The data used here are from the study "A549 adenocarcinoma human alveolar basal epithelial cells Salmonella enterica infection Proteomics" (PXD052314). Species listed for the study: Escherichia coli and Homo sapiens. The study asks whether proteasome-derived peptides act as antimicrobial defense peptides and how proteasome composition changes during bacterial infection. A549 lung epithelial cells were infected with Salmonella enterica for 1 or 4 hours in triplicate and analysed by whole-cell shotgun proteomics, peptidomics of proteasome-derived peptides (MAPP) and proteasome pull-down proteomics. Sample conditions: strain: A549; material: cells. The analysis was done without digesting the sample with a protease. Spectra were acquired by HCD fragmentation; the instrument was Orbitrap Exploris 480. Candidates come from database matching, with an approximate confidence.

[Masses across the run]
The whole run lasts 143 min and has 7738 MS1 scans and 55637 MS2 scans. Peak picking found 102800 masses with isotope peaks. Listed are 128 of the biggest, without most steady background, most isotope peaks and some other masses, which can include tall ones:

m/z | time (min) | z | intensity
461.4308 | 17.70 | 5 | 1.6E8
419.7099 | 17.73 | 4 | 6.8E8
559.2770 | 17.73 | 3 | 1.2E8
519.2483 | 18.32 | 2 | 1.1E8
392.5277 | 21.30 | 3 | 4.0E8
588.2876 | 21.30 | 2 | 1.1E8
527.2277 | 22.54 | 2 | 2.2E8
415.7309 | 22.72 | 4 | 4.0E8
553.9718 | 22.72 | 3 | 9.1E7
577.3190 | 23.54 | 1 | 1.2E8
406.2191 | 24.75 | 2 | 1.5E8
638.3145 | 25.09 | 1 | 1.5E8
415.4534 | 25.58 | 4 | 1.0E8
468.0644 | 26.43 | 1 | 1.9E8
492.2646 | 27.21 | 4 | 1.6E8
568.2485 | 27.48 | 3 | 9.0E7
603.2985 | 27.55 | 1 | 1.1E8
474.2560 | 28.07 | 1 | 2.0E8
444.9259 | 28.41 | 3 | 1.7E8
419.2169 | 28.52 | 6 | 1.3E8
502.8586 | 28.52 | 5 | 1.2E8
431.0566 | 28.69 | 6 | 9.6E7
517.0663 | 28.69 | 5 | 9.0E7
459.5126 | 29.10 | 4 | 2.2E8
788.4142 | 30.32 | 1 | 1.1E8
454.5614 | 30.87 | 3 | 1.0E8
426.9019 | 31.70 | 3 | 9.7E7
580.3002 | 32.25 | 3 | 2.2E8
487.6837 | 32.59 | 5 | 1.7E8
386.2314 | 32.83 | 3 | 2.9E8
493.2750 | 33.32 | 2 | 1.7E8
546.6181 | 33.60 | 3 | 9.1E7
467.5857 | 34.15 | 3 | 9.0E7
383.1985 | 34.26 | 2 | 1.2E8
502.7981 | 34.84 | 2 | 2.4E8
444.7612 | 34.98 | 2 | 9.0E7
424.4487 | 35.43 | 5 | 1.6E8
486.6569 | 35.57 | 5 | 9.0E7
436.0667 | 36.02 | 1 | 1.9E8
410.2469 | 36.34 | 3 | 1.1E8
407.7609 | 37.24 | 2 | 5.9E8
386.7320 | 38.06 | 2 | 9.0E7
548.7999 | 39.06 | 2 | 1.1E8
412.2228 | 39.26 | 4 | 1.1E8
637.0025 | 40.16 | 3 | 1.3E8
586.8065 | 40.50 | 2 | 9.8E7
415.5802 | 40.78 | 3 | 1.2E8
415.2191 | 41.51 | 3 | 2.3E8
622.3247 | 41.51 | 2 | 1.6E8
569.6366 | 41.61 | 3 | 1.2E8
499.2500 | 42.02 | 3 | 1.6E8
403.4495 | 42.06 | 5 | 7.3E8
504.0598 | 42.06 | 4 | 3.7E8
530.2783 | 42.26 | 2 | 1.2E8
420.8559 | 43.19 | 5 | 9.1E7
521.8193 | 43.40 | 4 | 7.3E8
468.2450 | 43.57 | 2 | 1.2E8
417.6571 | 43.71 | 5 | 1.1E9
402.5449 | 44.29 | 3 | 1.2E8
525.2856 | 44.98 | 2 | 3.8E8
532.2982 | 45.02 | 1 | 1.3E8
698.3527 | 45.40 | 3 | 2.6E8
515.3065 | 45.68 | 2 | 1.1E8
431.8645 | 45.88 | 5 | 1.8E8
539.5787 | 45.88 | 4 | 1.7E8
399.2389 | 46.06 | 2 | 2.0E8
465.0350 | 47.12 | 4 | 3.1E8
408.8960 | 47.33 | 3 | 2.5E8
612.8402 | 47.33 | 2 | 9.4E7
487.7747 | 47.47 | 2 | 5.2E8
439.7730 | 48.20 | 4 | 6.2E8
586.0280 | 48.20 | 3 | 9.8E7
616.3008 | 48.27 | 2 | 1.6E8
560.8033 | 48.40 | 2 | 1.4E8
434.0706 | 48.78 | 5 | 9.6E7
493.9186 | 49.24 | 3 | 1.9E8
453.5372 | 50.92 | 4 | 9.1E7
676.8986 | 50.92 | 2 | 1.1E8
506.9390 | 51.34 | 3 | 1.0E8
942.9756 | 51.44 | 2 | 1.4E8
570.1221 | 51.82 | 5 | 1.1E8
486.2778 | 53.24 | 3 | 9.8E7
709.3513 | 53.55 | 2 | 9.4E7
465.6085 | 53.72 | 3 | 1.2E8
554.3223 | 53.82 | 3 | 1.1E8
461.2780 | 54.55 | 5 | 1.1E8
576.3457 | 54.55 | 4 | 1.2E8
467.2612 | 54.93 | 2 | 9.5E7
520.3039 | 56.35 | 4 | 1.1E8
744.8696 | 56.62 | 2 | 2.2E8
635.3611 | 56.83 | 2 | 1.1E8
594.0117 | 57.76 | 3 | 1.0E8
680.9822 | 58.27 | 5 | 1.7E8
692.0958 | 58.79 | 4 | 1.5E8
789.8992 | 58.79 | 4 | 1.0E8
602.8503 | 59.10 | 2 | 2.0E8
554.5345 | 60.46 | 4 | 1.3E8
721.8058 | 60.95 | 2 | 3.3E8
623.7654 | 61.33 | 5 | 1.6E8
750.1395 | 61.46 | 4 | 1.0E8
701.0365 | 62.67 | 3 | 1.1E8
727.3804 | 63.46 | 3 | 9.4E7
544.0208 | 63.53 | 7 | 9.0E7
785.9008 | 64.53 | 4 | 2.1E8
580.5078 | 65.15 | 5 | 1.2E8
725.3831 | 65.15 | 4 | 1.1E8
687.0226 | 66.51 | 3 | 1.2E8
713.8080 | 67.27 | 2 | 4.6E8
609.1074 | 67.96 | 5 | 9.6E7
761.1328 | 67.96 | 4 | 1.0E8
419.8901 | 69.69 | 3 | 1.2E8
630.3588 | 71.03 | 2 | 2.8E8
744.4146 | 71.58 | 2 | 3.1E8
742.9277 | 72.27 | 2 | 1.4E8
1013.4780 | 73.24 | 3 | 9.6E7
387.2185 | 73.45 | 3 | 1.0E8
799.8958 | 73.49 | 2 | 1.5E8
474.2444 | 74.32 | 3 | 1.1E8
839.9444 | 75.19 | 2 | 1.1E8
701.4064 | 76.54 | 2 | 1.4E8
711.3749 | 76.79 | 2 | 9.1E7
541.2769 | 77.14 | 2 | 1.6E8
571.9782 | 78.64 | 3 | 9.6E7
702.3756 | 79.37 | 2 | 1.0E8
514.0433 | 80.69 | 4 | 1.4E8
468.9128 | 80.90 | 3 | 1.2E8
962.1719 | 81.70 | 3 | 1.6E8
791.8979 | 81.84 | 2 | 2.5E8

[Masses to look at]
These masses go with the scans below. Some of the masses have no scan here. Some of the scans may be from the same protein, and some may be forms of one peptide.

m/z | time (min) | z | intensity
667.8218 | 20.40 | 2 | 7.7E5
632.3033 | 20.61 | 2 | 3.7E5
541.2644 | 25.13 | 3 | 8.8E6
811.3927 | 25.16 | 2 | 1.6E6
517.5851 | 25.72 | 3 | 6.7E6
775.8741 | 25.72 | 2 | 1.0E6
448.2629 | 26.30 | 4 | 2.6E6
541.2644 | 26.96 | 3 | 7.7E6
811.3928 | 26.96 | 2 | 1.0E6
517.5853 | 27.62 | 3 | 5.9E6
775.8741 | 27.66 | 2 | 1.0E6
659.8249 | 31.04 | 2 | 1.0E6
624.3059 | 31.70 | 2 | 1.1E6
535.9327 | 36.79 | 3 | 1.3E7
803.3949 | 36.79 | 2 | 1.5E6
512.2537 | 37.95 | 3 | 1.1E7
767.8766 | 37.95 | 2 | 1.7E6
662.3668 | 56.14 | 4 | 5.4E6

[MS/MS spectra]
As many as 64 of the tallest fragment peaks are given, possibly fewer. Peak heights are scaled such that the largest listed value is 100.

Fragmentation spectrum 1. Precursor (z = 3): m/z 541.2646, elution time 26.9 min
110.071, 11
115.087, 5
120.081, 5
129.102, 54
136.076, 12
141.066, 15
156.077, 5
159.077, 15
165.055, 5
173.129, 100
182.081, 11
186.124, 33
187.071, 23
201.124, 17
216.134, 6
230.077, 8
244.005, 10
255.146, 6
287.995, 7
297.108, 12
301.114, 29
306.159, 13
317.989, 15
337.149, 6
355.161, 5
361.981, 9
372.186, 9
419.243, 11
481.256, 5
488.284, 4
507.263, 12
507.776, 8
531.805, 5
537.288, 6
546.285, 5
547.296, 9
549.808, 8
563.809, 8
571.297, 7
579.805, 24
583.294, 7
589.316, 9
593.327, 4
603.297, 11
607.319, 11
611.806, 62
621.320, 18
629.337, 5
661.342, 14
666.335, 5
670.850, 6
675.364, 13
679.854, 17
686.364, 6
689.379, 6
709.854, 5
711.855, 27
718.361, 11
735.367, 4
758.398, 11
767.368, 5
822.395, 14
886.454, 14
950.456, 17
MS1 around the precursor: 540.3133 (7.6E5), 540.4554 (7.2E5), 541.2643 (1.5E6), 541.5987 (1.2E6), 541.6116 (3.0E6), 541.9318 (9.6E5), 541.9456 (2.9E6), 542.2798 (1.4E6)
Proposed peptide: ADNVGSKQM[Oxidation]QQIRM - 0.99
Source protein: Large ribosomal subunit protein uL10 (RPLP0, P05388) (or a close relative)
Fragment assignments: a2 at 159.077, b2 at 187.071, b3 at 301.114, y2 at 306.159, y3 at 419.243, y10-64^2 at 579.805, y9^2 at 583.294, y10-17^2 at 603.297, y10^2 at 611.806, y11-64^2 at 629.337, y11^2 at 661.342, y5 at 675.364, y12-64^2 at 686.364, y12-17^2 at 709.854, y12^2 at 718.361, y6-64 at 758.398, y6 at 822.395, y7-64 at 886.454, y7 at 950.456

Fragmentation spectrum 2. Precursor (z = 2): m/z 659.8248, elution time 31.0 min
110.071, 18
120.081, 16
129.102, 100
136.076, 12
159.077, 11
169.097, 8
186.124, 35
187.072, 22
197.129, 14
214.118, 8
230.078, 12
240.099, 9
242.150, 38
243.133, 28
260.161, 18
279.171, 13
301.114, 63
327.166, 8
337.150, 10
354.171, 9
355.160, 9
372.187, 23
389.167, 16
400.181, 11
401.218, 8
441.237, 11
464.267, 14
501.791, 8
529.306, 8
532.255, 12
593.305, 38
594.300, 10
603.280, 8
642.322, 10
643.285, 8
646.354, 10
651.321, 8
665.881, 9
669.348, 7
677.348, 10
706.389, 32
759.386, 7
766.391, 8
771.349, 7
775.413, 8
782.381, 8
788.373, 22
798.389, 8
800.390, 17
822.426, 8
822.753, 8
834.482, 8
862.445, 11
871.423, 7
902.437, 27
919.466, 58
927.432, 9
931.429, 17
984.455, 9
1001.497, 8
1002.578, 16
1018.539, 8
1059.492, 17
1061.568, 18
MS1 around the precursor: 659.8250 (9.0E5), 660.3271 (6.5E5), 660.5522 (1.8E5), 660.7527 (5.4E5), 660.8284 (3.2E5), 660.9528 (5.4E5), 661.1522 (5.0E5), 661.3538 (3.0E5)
Proposed peptide: ADNVGSKQMQQI - 0.99
Source protein: Large ribosomal subunit protein uL10 (RPLP0, P05388) (or a close relative)
Fragment assignments: a2 at 159.077, b2 at 187.072, y2-18 at 242.150, y2-17 at 243.133, y2 at 260.161, b3 at 301.114, a4 at 372.187, b4 at 400.181, y6 at 775.413, b8-18 at 782.381, b8 at 800.390, y7 at 862.445, y8-17 at 902.437, y8 at 919.466, b9 at 931.429, y9 at 1018.539, b10 at 1059.492

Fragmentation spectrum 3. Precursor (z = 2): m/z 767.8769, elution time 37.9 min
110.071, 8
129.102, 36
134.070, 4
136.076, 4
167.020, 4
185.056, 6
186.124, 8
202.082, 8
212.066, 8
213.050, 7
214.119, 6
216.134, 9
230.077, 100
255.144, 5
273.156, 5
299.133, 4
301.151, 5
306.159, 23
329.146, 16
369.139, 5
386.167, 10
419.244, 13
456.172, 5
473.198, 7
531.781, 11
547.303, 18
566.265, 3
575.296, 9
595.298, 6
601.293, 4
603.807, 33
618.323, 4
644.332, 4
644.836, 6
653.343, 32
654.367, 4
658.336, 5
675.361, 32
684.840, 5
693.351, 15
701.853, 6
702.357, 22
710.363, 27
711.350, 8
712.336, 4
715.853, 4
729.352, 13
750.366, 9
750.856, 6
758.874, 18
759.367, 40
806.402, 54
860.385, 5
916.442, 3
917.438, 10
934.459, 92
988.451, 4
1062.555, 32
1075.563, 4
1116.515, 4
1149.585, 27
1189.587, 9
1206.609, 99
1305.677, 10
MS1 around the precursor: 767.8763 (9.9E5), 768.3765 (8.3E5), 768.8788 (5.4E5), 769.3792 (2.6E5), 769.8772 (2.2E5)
Compared with scan 1, this peptide measures about 87.03 Da lighter. The peaks in common include scan 1's y2, y3 and y5.
Proposed peptide: DNVGSKQMQQIRM - 0.99
Source protein: Large ribosomal subunit protein uL10 (RPLP0, P05388) (or a close relative)
Fragment assignments: internal NV-28 at 186.124, a2 at 202.082, b2-18 at 212.066, b2-17 at 213.050, internal NV at 214.119, internal SK at 216.134, b2 at 230.077, internal GSK-18 at 255.144, internal GSK at 273.156, b6^2 at 301.151, y2 at 306.159, b3 at 329.146, b4-17 at 369.139, b4 at 386.167, y3 at 419.244, b5-17 at 456.172, b5 at 473.198, y8^2 at 531.781, y4 at 547.303, y9^2 at 575.296, y10-17^2 at 595.298, b6 at 601.293, y10^2 at 603.807, y11-18^2 at 644.332, y11-18^2 13C at 644.836, y11^2 at 653.343, y5-17 at 658.336, y5 at 675.361, b12-17^2 at 684.840, b12^2 at 693.351, y12-17^2 at 701.853, y12^2 at 710.363, b7 at 729.352, p-18^2 at 758.874, p-17^2 at 759.367, y6 at 806.402, y7-17 at 917.438, y7 at 934.459, b9 at 988.451, y8 at 1062.555, b10 at 1116.515, y9 at 1149.585, y10-17 at 1189.587, y10 at 1206.609, y11 at 1305.677

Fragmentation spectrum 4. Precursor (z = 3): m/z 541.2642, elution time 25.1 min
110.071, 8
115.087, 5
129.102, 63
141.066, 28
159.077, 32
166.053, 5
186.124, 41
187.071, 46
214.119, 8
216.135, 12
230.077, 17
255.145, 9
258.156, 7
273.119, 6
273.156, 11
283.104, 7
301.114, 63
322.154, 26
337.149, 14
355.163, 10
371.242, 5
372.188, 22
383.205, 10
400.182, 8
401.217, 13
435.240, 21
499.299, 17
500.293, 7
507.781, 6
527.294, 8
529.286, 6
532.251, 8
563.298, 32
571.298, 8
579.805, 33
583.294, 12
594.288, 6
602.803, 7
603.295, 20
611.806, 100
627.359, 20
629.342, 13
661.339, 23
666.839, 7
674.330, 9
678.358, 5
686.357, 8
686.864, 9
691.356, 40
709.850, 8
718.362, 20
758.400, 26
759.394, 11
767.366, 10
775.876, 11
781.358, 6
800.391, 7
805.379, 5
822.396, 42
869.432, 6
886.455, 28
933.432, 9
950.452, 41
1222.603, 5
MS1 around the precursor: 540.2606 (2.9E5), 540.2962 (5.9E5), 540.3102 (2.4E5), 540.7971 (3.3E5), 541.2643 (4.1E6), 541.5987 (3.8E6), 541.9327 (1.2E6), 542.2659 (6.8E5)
The same precursor as scan 1, but 2 min earlier. A modification may sit on another residue here, which would move the fragments between the two sites. The peaks in common include scan 1's b2, b3, y6, y7, y9^2, y10^2, y11^2 and y12^2.
Proposed peptide: ADNVGSKQMQQIRM[Oxidation] - 0.99
Source protein: Large ribosomal subunit protein uL10 (RPLP0, P05388) (or a close relative)
Fragment assignments: a2 at 159.077, y1 at 166.053, internal NV-28 at 186.124, b2 at 187.071, internal NV at 214.119, internal SK at 216.135, internal DN at 230.077, internal GSK-18 at 255.145, y2-64 at 258.156, a3 at 273.119, internal GSK at 273.156, b3-18 at 283.104, b3 at 301.114, y2 at 322.154, y3-64 at 371.242, a4 at 372.188, b4 at 400.182, internal GSKQ at 401.217, y3 at 435.240, y4-64 at 499.299, y4 at 563.298, y10-64^2 at 579.805, y9^2 at 583.294, y10-18^2 at 602.803, y10-17^2 at 603.295, y10^2 at 611.806, y5-64 at 627.359, y11-64^2 at 629.342, y11^2 at 661.339, y5-17 at 674.330, y12-64^2 at 686.357, y12-64^2 13C at 686.864, y5 at 691.356, y12-17^2 at 709.850, y12^2 at 718.362, y6-64 at 758.400, y13-17^2 at 767.366, y13^2 at 775.876, b8 at 800.391, y6 at 822.396, y7-64 at 886.455, y7-17 at 933.432, y7 at 950.452, y10 at 1222.603

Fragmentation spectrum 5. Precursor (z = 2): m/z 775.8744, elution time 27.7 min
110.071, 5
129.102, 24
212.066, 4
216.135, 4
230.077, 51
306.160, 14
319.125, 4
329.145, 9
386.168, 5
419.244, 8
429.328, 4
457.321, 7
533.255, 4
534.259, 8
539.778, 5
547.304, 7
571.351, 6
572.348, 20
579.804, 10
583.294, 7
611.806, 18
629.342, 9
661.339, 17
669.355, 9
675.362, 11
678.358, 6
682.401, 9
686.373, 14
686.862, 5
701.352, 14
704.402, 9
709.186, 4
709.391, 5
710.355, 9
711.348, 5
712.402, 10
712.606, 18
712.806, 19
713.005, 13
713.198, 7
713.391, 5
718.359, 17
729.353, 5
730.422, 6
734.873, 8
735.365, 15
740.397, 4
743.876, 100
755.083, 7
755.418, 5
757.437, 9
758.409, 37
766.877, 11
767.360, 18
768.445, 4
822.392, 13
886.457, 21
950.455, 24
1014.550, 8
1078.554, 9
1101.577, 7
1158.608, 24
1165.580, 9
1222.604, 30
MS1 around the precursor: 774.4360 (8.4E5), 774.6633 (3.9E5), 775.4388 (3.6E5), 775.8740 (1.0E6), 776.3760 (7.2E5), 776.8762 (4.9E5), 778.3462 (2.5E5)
Against scan 3, the neutral mass is about 16.00 Da heavier. Shared peaks include scan 3's b2, b3, b4, b7, y2, y3, y4 and y5. Shifted by that mass, divided by the ion's charge: scan 3's b12^2 to 701.352, y6 to 822.392, y7 to 950.455, y8 to 1078.554, y8^2 to 539.778.
Proposed peptide: DNVGSKQM[Oxidation]QQIRM - 0.99
Source protein: Large ribosomal subunit protein uL10 (RPLP0, P05388) (or a close relative)
Fragment assignments: b2-18 at 212.066, b2 at 230.077, y2 at 306.160, b3 at 329.145, b4 at 386.168, y3 at 419.244, y8^2 at 539.778, y4 at 547.304, y10-64^2 at 579.804, y9^2 at 583.294, y10^2 at 611.806, y11-64^2 at 629.342, y11^2 at 661.339, y5 at 675.362, b12^2 at 701.352, b7-18 at 711.348, y12^2 at 718.359, b7 at 729.353, p-64^2 at 743.876, p-18^2 at 766.877, p-17^2 at 767.360, y6 at 822.392, y7-64 at 886.457, y7 at 950.455, y8-64 at 1014.550, y8 at 1078.554, y9-64 at 1101.577, y10-64 at 1158.608, y9 at 1165.580, y10 at 1222.604

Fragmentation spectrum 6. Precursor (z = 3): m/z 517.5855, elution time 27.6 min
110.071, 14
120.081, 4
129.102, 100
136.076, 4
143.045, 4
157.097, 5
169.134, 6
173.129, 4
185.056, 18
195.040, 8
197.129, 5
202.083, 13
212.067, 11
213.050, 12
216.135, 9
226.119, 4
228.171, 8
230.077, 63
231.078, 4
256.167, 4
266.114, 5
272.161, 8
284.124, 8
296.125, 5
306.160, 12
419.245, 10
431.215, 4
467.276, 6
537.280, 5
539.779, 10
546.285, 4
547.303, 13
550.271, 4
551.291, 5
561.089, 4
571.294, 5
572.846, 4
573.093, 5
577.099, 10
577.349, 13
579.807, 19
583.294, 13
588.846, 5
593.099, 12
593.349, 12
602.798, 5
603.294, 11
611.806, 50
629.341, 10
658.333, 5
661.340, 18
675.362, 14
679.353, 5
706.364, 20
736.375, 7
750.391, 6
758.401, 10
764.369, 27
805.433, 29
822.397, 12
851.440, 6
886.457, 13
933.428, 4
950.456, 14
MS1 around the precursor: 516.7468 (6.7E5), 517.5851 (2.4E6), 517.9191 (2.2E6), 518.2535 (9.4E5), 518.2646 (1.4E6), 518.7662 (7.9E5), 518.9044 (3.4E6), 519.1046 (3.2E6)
Same neutral mass as scan 5, in a different charge state and at about the same time. The peaks in common include scan 5's y4, y5, y6, y7, y8^2, y9^2, y10^2 and y11^2.
Proposed peptide: DNVGSKQM[Oxidation]QQIRM - 0.99
Source protein: Large ribosomal subunit protein uL10 (RPLP0, P05388) (or a close relative)
Fragment assignments: a2 at 202.083, b2-18 at 212.067, b2-17 at 213.050, b2 at 230.077, y2 at 306.160, y3 at 419.245, y8^2 at 539.779, y4 at 547.303, y10-64^2 at 579.807, y9^2 at 583.294, y10-18^2 at 602.798, y10-17^2 at 603.294, y10^2 at 611.806, y11-64^2 at 629.341, y5-17 at 658.333, y11^2 at 661.340, y5 at 675.362, y6-64 at 758.401, y6 at 822.397, y7-64 at 886.457, y7-17 at 933.428, y7 at 950.456

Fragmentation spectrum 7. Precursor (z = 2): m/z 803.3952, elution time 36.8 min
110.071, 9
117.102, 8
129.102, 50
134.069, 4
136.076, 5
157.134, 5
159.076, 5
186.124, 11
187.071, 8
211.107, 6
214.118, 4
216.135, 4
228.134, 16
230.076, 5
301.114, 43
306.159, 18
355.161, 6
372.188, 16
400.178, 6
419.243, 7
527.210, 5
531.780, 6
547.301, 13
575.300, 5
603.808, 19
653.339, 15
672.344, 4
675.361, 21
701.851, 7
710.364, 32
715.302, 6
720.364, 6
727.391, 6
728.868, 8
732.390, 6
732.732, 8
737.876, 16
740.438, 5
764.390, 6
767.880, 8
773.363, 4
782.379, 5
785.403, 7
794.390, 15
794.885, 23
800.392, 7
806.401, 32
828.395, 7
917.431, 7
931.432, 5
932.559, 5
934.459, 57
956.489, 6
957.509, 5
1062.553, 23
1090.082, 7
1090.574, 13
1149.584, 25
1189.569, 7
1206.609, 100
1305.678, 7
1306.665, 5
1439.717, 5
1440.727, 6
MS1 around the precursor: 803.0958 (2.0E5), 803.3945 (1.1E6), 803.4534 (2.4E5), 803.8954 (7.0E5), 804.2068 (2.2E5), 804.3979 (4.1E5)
Against scan 4, this peptide measures about 15.99 Da lighter. Recurring here: scan 4's b2, b3, b4 and b8. Shifted by that mass: scan 4's y2 to 306.159, y3 to 419.243, y4 to 547.301, y5 to 675.361, y6 to 806.401.
Proposed peptide: ADNVGSKQMQQIRM - 0.99
Source protein: Large ribosomal subunit protein uL10 (RPLP0, P05388) (or a close relative)
Fragment assignments: a2 at 159.076, internal NV-28 at 186.124, b2 at 187.071, internal NV at 214.118, internal SK at 216.135, internal DN at 230.076, b3 at 301.114, y2 at 306.159, a4 at 372.188, b4 at 400.178, y3 at 419.243, b6-17 at 527.210, y8^2 at 531.780, y4 at 547.301, y9^2 at 575.300, y10^2 at 603.808, y11^2 at 653.339, y5 at 675.361, y12-17^2 at 701.851, y12^2 at 710.364, b13^2 at 728.868, y13^2 at 767.880, b8-18 at 782.379, p-18^2 at 794.390, p-17^2 at 794.885, b8 at 800.392, y6 at 806.401, y7-17 at 917.431, b9 at 931.432, y7 at 934.459, y8 at 1062.553, y9 at 1149.584, y10 at 1206.609, y11 at 1305.678, b13-17 at 1439.717, b13-17 13C at 1440.727

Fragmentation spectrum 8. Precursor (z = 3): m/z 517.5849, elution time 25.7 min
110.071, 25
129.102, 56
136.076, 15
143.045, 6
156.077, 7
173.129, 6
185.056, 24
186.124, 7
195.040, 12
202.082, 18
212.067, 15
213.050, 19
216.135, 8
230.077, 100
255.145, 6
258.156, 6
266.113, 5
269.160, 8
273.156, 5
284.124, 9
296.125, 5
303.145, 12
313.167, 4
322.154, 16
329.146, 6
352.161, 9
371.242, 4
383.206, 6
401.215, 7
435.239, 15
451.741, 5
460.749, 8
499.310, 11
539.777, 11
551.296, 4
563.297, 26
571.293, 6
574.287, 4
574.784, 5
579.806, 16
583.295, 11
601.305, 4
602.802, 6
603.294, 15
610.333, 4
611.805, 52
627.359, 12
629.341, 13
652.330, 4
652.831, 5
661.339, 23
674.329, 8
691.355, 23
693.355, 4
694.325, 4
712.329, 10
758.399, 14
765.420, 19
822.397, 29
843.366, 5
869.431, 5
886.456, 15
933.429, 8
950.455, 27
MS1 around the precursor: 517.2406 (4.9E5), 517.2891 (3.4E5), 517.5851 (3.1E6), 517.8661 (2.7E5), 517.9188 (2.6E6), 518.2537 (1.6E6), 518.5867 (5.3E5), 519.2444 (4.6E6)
The same neutral mass as scan 5, at another charge, but 2 min earlier. A modification may sit on another residue here, which would move the fragments between the two sites. Recurring here: that scan's b2, b3, y6, y7, y8^2, y9^2, y10^2 and y11^2.
Proposed peptide: DNVGSKQMQQIRM[Oxidation] - 0.99
Source protein: Large ribosomal subunit protein uL10 (RPLP0, P05388) (or a close relative)
Fragment assignments: a2 at 202.082, b2-18 at 212.067, b2-17 at 213.050, internal SK at 216.135, b2 at 230.077, internal GSK-18 at 255.145, y2-64 at 258.156, internal GSK at 273.156, y2 at 322.154, b3 at 329.146, y3-64 at 371.242, internal GSKQ at 401.215, y3 at 435.239, y8^2 at 539.777, y9-64^2 at 551.296, y4 at 563.297, y9-18^2 at 574.287, y9-17^2 at 574.784, y10-64^2 at 579.806, y9^2 at 583.295, y10-18^2 at 602.802, y10-17^2 at 603.294, y10^2 at 611.805, y5-64 at 627.359, y11-64^2 at 629.341, y11-18^2 at 652.330, y11-17^2 at 652.831, y11^2 at 661.339, y5-17 at 674.329, y5 at 691.355, b12^2 at 693.355, b7-17 at 712.329, y6-64 at 758.399, y6 at 822.397, b8-17 at 843.366, y7-64 at 886.456, y7-17 at 933.429, y7 at 950.455

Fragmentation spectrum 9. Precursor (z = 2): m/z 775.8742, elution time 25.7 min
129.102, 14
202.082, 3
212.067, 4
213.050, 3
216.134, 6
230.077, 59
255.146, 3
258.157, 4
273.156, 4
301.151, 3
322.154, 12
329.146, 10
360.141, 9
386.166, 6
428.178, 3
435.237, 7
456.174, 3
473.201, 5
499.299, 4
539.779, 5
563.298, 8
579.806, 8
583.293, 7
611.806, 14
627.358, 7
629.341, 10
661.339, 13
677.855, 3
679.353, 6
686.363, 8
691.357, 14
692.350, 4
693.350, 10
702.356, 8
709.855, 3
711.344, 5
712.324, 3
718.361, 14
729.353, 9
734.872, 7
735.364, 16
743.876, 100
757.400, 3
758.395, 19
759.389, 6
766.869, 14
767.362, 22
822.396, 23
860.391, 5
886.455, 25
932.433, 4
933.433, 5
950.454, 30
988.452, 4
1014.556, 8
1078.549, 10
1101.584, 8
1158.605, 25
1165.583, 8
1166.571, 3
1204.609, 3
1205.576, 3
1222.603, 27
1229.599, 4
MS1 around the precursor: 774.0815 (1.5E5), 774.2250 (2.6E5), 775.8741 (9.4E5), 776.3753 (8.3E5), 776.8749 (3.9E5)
Same precursor as scan 5, but 2 min earlier. A modification may sit on another residue here, which would move the fragments between the two sites. Recurring here: that scan's y8, y8^2, y9, y9^2, y10, y10^2, y11^2 and y12^2.
Proposed peptide: DNVGSKQMQQIRM[Oxidation] - 0.99
Source protein: Large ribosomal subunit protein uL10 (RPLP0, P05388) (or a close relative)
Fragment assignments: a2 at 202.082, b2-18 at 212.067, b2-17 at 213.050, internal SK at 216.134, b2 at 230.077, internal GSK-18 at 255.146, y2-64 at 258.157, internal GSK at 273.156, b6^2 at 301.151, y2 at 322.154, b3 at 329.146, b4 at 386.166, y3 at 435.237, b5-17 at 456.174, b5 at 473.201, y4-64 at 499.299, y8^2 at 539.779, y4 at 563.298, y10-64^2 at 579.806, y9^2 at 583.293, y10^2 at 611.806, y5-64 at 627.358, y11-64^2 at 629.341, y11^2 at 661.339, y12-64^2 at 686.363, y5 at 691.357, b12^2 at 693.350, b7-18 at 711.344, b7-17 at 712.324, y12^2 at 718.361, b7 at 729.353, p-64^2 at 743.876, y6-64 at 758.395, p-18^2 at 766.869, p-17^2 at 767.362, y6 at 822.396, b8 at 860.391, y7-64 at 886.455, y7-17 at 933.433, y7 at 950.454, b9 at 988.452, y8-64 at 1014.556, y8 at 1078.549, y9-64 at 1101.584, y10-64 at 1158.605, y9 at 1165.583, y10-17 at 1205.576, y10 at 1222.603, b11 at 1229.599

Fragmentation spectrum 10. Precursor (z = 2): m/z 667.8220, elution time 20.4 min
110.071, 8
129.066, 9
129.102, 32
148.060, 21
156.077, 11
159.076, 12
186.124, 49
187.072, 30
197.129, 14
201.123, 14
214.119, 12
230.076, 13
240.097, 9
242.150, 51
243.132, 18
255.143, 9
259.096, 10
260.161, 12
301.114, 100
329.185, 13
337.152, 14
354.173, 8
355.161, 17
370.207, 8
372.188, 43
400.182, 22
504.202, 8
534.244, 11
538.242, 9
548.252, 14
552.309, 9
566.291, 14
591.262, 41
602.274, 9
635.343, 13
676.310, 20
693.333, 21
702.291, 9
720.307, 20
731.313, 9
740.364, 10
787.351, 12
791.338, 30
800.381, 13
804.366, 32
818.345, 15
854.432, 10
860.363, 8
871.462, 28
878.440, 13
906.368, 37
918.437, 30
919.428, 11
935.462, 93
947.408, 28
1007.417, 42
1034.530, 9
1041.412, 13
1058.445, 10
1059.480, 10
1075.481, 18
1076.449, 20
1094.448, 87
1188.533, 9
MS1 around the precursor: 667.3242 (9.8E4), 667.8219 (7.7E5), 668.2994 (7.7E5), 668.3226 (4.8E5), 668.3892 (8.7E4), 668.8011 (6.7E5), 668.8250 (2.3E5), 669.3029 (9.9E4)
Compared with scan 2, this peptide measures about 15.99 Da heavier. The peaks in common include that scan's b2, b3, b4, b8 and y2. Shifted by that mass: that scan's b10 to 1075.481, y7 to 878.440, y8 to 935.462, y9 to 1034.530.
Proposed peptide: ADNVGSKQM[Oxidation]QQI - 0.99
Source protein: Large ribosomal subunit protein uL10 (RPLP0, P05388) (or a close relative)
Fragment assignments: a2 at 159.076, b2 at 187.072, y2-18 at 242.150, y2-17 at 243.132, y2 at 260.161, b3 at 301.114, y3-18 at 370.207, a4 at 372.188, b4 at 400.182, b10^2 at 538.242, b11^2 at 602.274, b8 at 800.381, y8-64 at 871.462, y7 at 878.440, y8-17 at 918.437, y8 at 935.462, y9 at 1034.530, b10-17 at 1058.445, b10 at 1075.481

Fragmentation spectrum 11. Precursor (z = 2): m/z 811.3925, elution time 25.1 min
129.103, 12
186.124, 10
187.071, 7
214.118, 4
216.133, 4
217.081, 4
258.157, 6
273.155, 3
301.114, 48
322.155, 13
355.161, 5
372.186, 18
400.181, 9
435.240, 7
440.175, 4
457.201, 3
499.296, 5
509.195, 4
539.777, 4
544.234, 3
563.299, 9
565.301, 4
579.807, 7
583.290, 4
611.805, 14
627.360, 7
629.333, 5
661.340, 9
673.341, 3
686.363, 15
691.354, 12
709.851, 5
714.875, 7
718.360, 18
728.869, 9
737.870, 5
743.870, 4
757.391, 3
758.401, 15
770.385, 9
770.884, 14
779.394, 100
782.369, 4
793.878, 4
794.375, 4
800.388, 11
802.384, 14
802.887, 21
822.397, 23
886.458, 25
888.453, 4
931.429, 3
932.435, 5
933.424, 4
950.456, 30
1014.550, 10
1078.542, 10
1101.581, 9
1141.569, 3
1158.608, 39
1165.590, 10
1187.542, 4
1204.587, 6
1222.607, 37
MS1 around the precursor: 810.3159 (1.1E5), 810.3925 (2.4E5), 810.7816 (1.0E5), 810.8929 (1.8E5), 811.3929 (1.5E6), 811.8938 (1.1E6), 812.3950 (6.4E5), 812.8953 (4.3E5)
The same neutral mass as scan 4, in a different charge state and at about the same time. The peaks in common include that scan's y5, y6, y7, y9^2, y10, y10^2, y11^2 and y12^2.
Proposed peptide: ADNVGSKQMQQIRM[Oxidation] - 0.99
Source protein: Large ribosomal subunit protein uL10 (RPLP0, P05388) (or a close relative)
Fragment assignments: internal NV-28 at 186.124, b2 at 187.071, internal NV at 214.118, internal SK at 216.133, y2-64 at 258.157, internal GSK at 273.155, b3 at 301.114, y2 at 322.155, a4 at 372.186, b4 at 400.181, y3 at 435.240, b5-17 at 440.175, b5 at 457.201, y4-64 at 499.296, y8^2 at 539.777, b6 at 544.234, y4 at 563.299, y10-64^2 at 579.807, y9^2 at 583.290, y10^2 at 611.805, y5-64 at 627.360, y11^2 at 661.340, y12-64^2 at 686.363, y5 at 691.354, y12-17^2 at 709.851, y12^2 at 718.360, b13^2 at 728.869, y6-64 at 758.401, p-64^2 at 779.394, b8-18 at 782.369, b8 at 800.388, p-18^2 at 802.384, p-17^2 at 802.887, y6 at 822.397, y7-64 at 886.458, b9 at 931.429, y7-17 at 933.424, y7 at 950.456, y8-64 at 1014.550, y8 at 1078.542, y9-64 at 1101.581, y10-64 at 1158.608, y9 at 1165.590, b11 at 1187.542, y10-18 at 1204.587, y10 at 1222.607

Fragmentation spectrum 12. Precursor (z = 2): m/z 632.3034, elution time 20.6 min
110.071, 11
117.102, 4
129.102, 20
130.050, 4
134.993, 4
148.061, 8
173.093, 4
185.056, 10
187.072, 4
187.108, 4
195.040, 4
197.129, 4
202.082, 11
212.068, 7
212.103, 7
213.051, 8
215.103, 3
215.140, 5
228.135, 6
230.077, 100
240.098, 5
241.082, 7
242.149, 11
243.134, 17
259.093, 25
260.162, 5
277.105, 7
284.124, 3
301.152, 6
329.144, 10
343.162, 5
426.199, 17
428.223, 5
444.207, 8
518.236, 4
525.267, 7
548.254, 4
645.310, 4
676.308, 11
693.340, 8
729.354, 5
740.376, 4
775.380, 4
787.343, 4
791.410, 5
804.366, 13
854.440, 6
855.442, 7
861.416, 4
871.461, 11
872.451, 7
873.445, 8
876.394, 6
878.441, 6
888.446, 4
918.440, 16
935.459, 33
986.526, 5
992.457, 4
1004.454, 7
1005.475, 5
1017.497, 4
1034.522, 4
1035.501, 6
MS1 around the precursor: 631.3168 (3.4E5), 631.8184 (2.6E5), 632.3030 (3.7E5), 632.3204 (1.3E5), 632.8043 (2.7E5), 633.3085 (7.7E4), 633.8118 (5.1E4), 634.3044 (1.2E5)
Relative to scan 10, this peptide measures about 71.04 Da lighter. Shared peaks include that scan's y2, y7, y8 and y9. Shifted by that mass: scan 10's b3 to 230.077 (b2 here), b4 to 329.144 (b3 here), b8 to 729.354 (b7 here), b10 to 1004.454 (b9 here).
Proposed peptide: DNVGSKQM[Oxidation]QQI - 0.99
Source protein: Large ribosomal subunit protein uL10 (RPLP0, P05388) (or a close relative)
Fragment assignments: a2 at 202.082, b2-18 at 212.068, b2-17 at 213.051, b2 at 230.077, y2-18 at 242.149, y2-17 at 243.134, y2 at 260.162, b6^2 at 301.152, b3 at 329.144, y4-17 at 518.236, b7 at 729.354, y6 at 791.410, y7-17 at 861.416, y8-64 at 871.461, b8 at 876.394, y7 at 878.441, y8-17 at 918.440, y8 at 935.459, b9 at 1004.454, y9-17 at 1017.497, y9 at 1034.522

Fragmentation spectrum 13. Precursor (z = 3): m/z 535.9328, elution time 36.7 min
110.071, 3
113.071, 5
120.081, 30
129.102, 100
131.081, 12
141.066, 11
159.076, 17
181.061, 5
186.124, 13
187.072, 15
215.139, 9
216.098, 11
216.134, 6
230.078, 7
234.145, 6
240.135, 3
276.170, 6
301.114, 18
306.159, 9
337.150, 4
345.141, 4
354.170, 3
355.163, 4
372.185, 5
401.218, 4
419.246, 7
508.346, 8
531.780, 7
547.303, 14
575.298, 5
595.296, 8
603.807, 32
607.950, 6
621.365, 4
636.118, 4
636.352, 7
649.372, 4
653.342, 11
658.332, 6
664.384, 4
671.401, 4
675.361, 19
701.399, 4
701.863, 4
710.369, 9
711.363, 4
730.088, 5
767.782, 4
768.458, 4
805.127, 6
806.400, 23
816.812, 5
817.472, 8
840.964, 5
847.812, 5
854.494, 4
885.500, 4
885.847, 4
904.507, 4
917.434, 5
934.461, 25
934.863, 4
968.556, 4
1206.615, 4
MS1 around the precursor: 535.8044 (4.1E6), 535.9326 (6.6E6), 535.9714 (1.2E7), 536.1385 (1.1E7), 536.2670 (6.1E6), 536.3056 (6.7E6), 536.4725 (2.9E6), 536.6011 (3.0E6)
Same neutral mass as scan 7, at another charge and at about the same time. The peaks in common include scan 7's y6, y7, y8^2, y9^2, y10, y10^2, y11^2 and y12^2.
Proposed peptide: ADNVGSKQMQQIRM - 0.99
Source protein: Large ribosomal subunit protein uL10 (RPLP0, P05388) (or a close relative)
Fragment assignments: a2 at 159.076, b2 at 187.072, b3 at 301.114, y2 at 306.159, internal GSKQ at 401.218, y3 at 419.246, y8^2 at 531.780, y4 at 547.303, y9^2 at 575.298, y10-17^2 at 595.296, y10^2 at 603.807, y11^2 at 653.342, y5-17 at 658.332, y5 at 675.361, y12^2 at 710.369, y6 at 806.400, y7-17 at 917.434, y7 at 934.461, y10 at 1206.615

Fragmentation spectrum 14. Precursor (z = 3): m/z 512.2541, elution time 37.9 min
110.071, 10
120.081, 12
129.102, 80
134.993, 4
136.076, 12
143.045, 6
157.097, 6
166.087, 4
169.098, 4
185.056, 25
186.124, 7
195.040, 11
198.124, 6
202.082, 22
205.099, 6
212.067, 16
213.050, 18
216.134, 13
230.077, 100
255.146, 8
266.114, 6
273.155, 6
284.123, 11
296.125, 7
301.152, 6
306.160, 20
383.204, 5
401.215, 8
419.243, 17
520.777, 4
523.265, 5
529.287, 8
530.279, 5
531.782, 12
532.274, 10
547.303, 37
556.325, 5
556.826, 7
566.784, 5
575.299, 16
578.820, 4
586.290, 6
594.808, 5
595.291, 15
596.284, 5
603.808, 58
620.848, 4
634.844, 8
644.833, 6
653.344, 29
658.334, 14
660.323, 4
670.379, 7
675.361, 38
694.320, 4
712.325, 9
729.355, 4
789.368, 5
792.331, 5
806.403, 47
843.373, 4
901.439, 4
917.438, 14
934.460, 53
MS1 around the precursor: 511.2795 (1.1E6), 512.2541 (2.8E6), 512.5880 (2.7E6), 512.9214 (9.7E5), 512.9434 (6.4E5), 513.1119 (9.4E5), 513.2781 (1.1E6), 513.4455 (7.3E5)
Same neutral mass as scan 3, at another charge and at about the same time. Recurring here: that scan's y4, y5, y6, y7, y8^2, y9^2, y10^2 and y11^2.
Proposed peptide: DNVGSKQMQQIRM - 0.99
Source protein: Large ribosomal subunit protein uL10 (RPLP0, P05388) (or a close relative)
Fragment assignments: internal VG-28 at 129.102, internal VG at 157.097, internal SK-18 at 198.124, a2 at 202.082, b2-18 at 212.067, b2-17 at 213.050, internal SK at 216.134, b2 at 230.077, internal GSK-18 at 255.146, internal GSK at 273.155, b6^2 at 301.152, y2 at 306.160, internal GSKQ at 401.215, y3 at 419.243, y8-17^2 at 523.265, y4-17 at 530.279, y8^2 at 531.782, y4 at 547.303, y9-17^2 at 566.784, y9^2 at 575.299, y10-18^2 at 594.808, y10-17^2 at 595.291, y10^2 at 603.808, y11-17^2 at 644.833, y11^2 at 653.344, y5-17 at 658.334, y5 at 675.361, b7-17 at 712.325, b7 at 729.355, y6-17 at 789.368, y6 at 806.403, b8-17 at 843.373, y7-17 at 917.438, y7 at 934.460

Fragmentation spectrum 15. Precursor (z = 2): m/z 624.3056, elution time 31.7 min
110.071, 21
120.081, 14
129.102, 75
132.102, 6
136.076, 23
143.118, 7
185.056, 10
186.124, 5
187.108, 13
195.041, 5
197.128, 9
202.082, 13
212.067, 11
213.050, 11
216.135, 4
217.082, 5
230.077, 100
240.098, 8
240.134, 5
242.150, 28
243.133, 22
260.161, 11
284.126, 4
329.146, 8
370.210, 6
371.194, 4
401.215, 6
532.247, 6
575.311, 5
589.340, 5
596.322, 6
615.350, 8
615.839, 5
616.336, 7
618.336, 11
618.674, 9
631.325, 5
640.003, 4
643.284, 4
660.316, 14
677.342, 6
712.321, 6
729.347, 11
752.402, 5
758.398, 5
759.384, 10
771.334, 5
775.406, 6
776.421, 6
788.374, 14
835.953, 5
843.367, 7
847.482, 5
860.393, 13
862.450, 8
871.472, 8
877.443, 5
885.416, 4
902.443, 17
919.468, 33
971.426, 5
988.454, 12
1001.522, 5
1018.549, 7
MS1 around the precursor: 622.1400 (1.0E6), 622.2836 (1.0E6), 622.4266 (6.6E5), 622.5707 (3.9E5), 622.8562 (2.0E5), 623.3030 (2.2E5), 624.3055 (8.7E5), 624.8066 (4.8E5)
Against scan 12, the neutral mass is about 16.00 Da lighter. Recurring here: that scan's b2, b3, b7 and y2. Shifted by that mass: that scan's b8 to 860.393, b9 to 988.454, y7 to 862.450, y8 to 919.468.
Proposed peptide: DNVGSKQMQQI - 0.99
Source protein: Large ribosomal subunit protein uL10 (RPLP0, P05388) (or a close relative)
Fragment assignments: y1 at 132.102, a2 at 202.082, b2-18 at 212.067, b2-17 at 213.050, internal SK at 216.135, b2 at 230.077, y2-18 at 242.150, y2-17 at 243.133, y2 at 260.161, b3 at 329.146, y3-18 at 370.210, y3-17 at 371.194, internal GSKQ at 401.215, b7-17 at 712.321, b7 at 729.347, b8-17 at 843.367, b8 at 860.393, y7 at 862.450, y8-17 at 902.443, y8 at 919.468, b9-17 at 971.426, b9 at 988.454

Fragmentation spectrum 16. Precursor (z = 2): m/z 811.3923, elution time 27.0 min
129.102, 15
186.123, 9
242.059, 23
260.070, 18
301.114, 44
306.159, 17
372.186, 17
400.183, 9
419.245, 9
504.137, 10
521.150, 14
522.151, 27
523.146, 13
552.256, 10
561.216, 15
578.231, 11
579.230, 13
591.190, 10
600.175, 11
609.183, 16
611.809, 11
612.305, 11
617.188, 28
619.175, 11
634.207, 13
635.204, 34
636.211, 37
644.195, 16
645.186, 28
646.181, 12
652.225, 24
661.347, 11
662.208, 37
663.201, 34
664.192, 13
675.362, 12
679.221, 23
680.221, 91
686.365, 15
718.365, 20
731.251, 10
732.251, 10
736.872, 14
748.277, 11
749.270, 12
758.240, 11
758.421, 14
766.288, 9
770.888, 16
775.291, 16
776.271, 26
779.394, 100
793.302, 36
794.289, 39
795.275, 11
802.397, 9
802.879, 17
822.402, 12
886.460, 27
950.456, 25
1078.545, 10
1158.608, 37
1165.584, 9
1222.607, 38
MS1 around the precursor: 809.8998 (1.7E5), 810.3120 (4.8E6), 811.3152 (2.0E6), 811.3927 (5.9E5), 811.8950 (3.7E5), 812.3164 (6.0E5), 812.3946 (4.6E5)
Same precursor as scan 11, but 2 min later. A modification may sit on another residue here, which would move the fragments between the two sites. Recurring here: scan 11's y6, y7, y8, y9, y10, y10^2, y11^2 and y12^2.
Proposed peptide: ADNVGSKQM[Oxidation]QQIRM - 0.99
Source protein: Large ribosomal subunit protein uL10 (RPLP0, P05388) (or a close relative)
Fragment assignments: b3 at 301.114, y2 at 306.159, a4 at 372.186, b4 at 400.183, y3 at 419.245, y10^2 at 611.809, y10^2 13C at 612.305, y11^2 at 661.347, y5 at 675.362, y12-64^2 at 686.365, y12^2 at 718.365, b13^2 at 736.872, p-64^2 at 779.394, p-18^2 at 802.397, p-17^2 at 802.879, y6 at 822.402, y7-64 at 886.460, y7 at 950.456, y8 at 1078.545, y10-64 at 1158.608, y9 at 1165.584, y10 at 1222.607

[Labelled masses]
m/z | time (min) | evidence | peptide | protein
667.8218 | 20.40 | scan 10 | ADNVGSKQM[Oxidation]QQI | RPLP0 (or a close relative)
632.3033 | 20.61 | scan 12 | DNVGSKQM[Oxidation]QQI | RPLP0 (or a close relative)
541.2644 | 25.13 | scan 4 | ADNVGSKQMQQIRM[Oxidation] | RPLP0 (or a close relative)
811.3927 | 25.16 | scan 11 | ADNVGSKQMQQIRM[Oxidation] | RPLP0 (or a close relative)
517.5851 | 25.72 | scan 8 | DNVGSKQMQQIRM[Oxidation] | RPLP0 (or a close relative)
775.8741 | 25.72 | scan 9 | DNVGSKQMQQIRM[Oxidation] | RPLP0 (or a close relative)
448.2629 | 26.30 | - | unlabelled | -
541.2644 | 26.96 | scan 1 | ADNVGSKQM[Oxidation]QQIRM | RPLP0 (or a close relative)
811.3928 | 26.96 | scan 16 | ADNVGSKQM[Oxidation]QQIRM | RPLP0 (or a close relative)
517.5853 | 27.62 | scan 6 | DNVGSKQM[Oxidation]QQIRM | RPLP0 (or a close relative)
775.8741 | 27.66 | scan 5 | DNVGSKQM[Oxidation]QQIRM | RPLP0 (or a close relative)
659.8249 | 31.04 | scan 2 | ADNVGSKQMQQI | RPLP0 (or a close relative)
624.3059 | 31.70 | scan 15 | DNVGSKQMQQI | RPLP0 (or a close relative)
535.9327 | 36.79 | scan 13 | ADNVGSKQMQQIRM | RPLP0 (or a close relative)
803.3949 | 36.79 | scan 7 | ADNVGSKQMQQIRM | RPLP0 (or a close relative)
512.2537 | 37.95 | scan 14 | DNVGSKQMQQIRM | RPLP0 (or a close relative)
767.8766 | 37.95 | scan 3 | DNVGSKQMQQIRM | RPLP0 (or a close relative)
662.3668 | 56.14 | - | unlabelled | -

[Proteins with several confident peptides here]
- Scans 1, 2, 3, 4, 5, 6, 7, 8, 9, 10, 11, 12, 13, 14, 15 and 16: 4 peptides of Large ribosomal subunit protein uL10 (RPLP0, P05388). These scans cover residues 32-45 of its 317 residues. Each could also come from a close relative.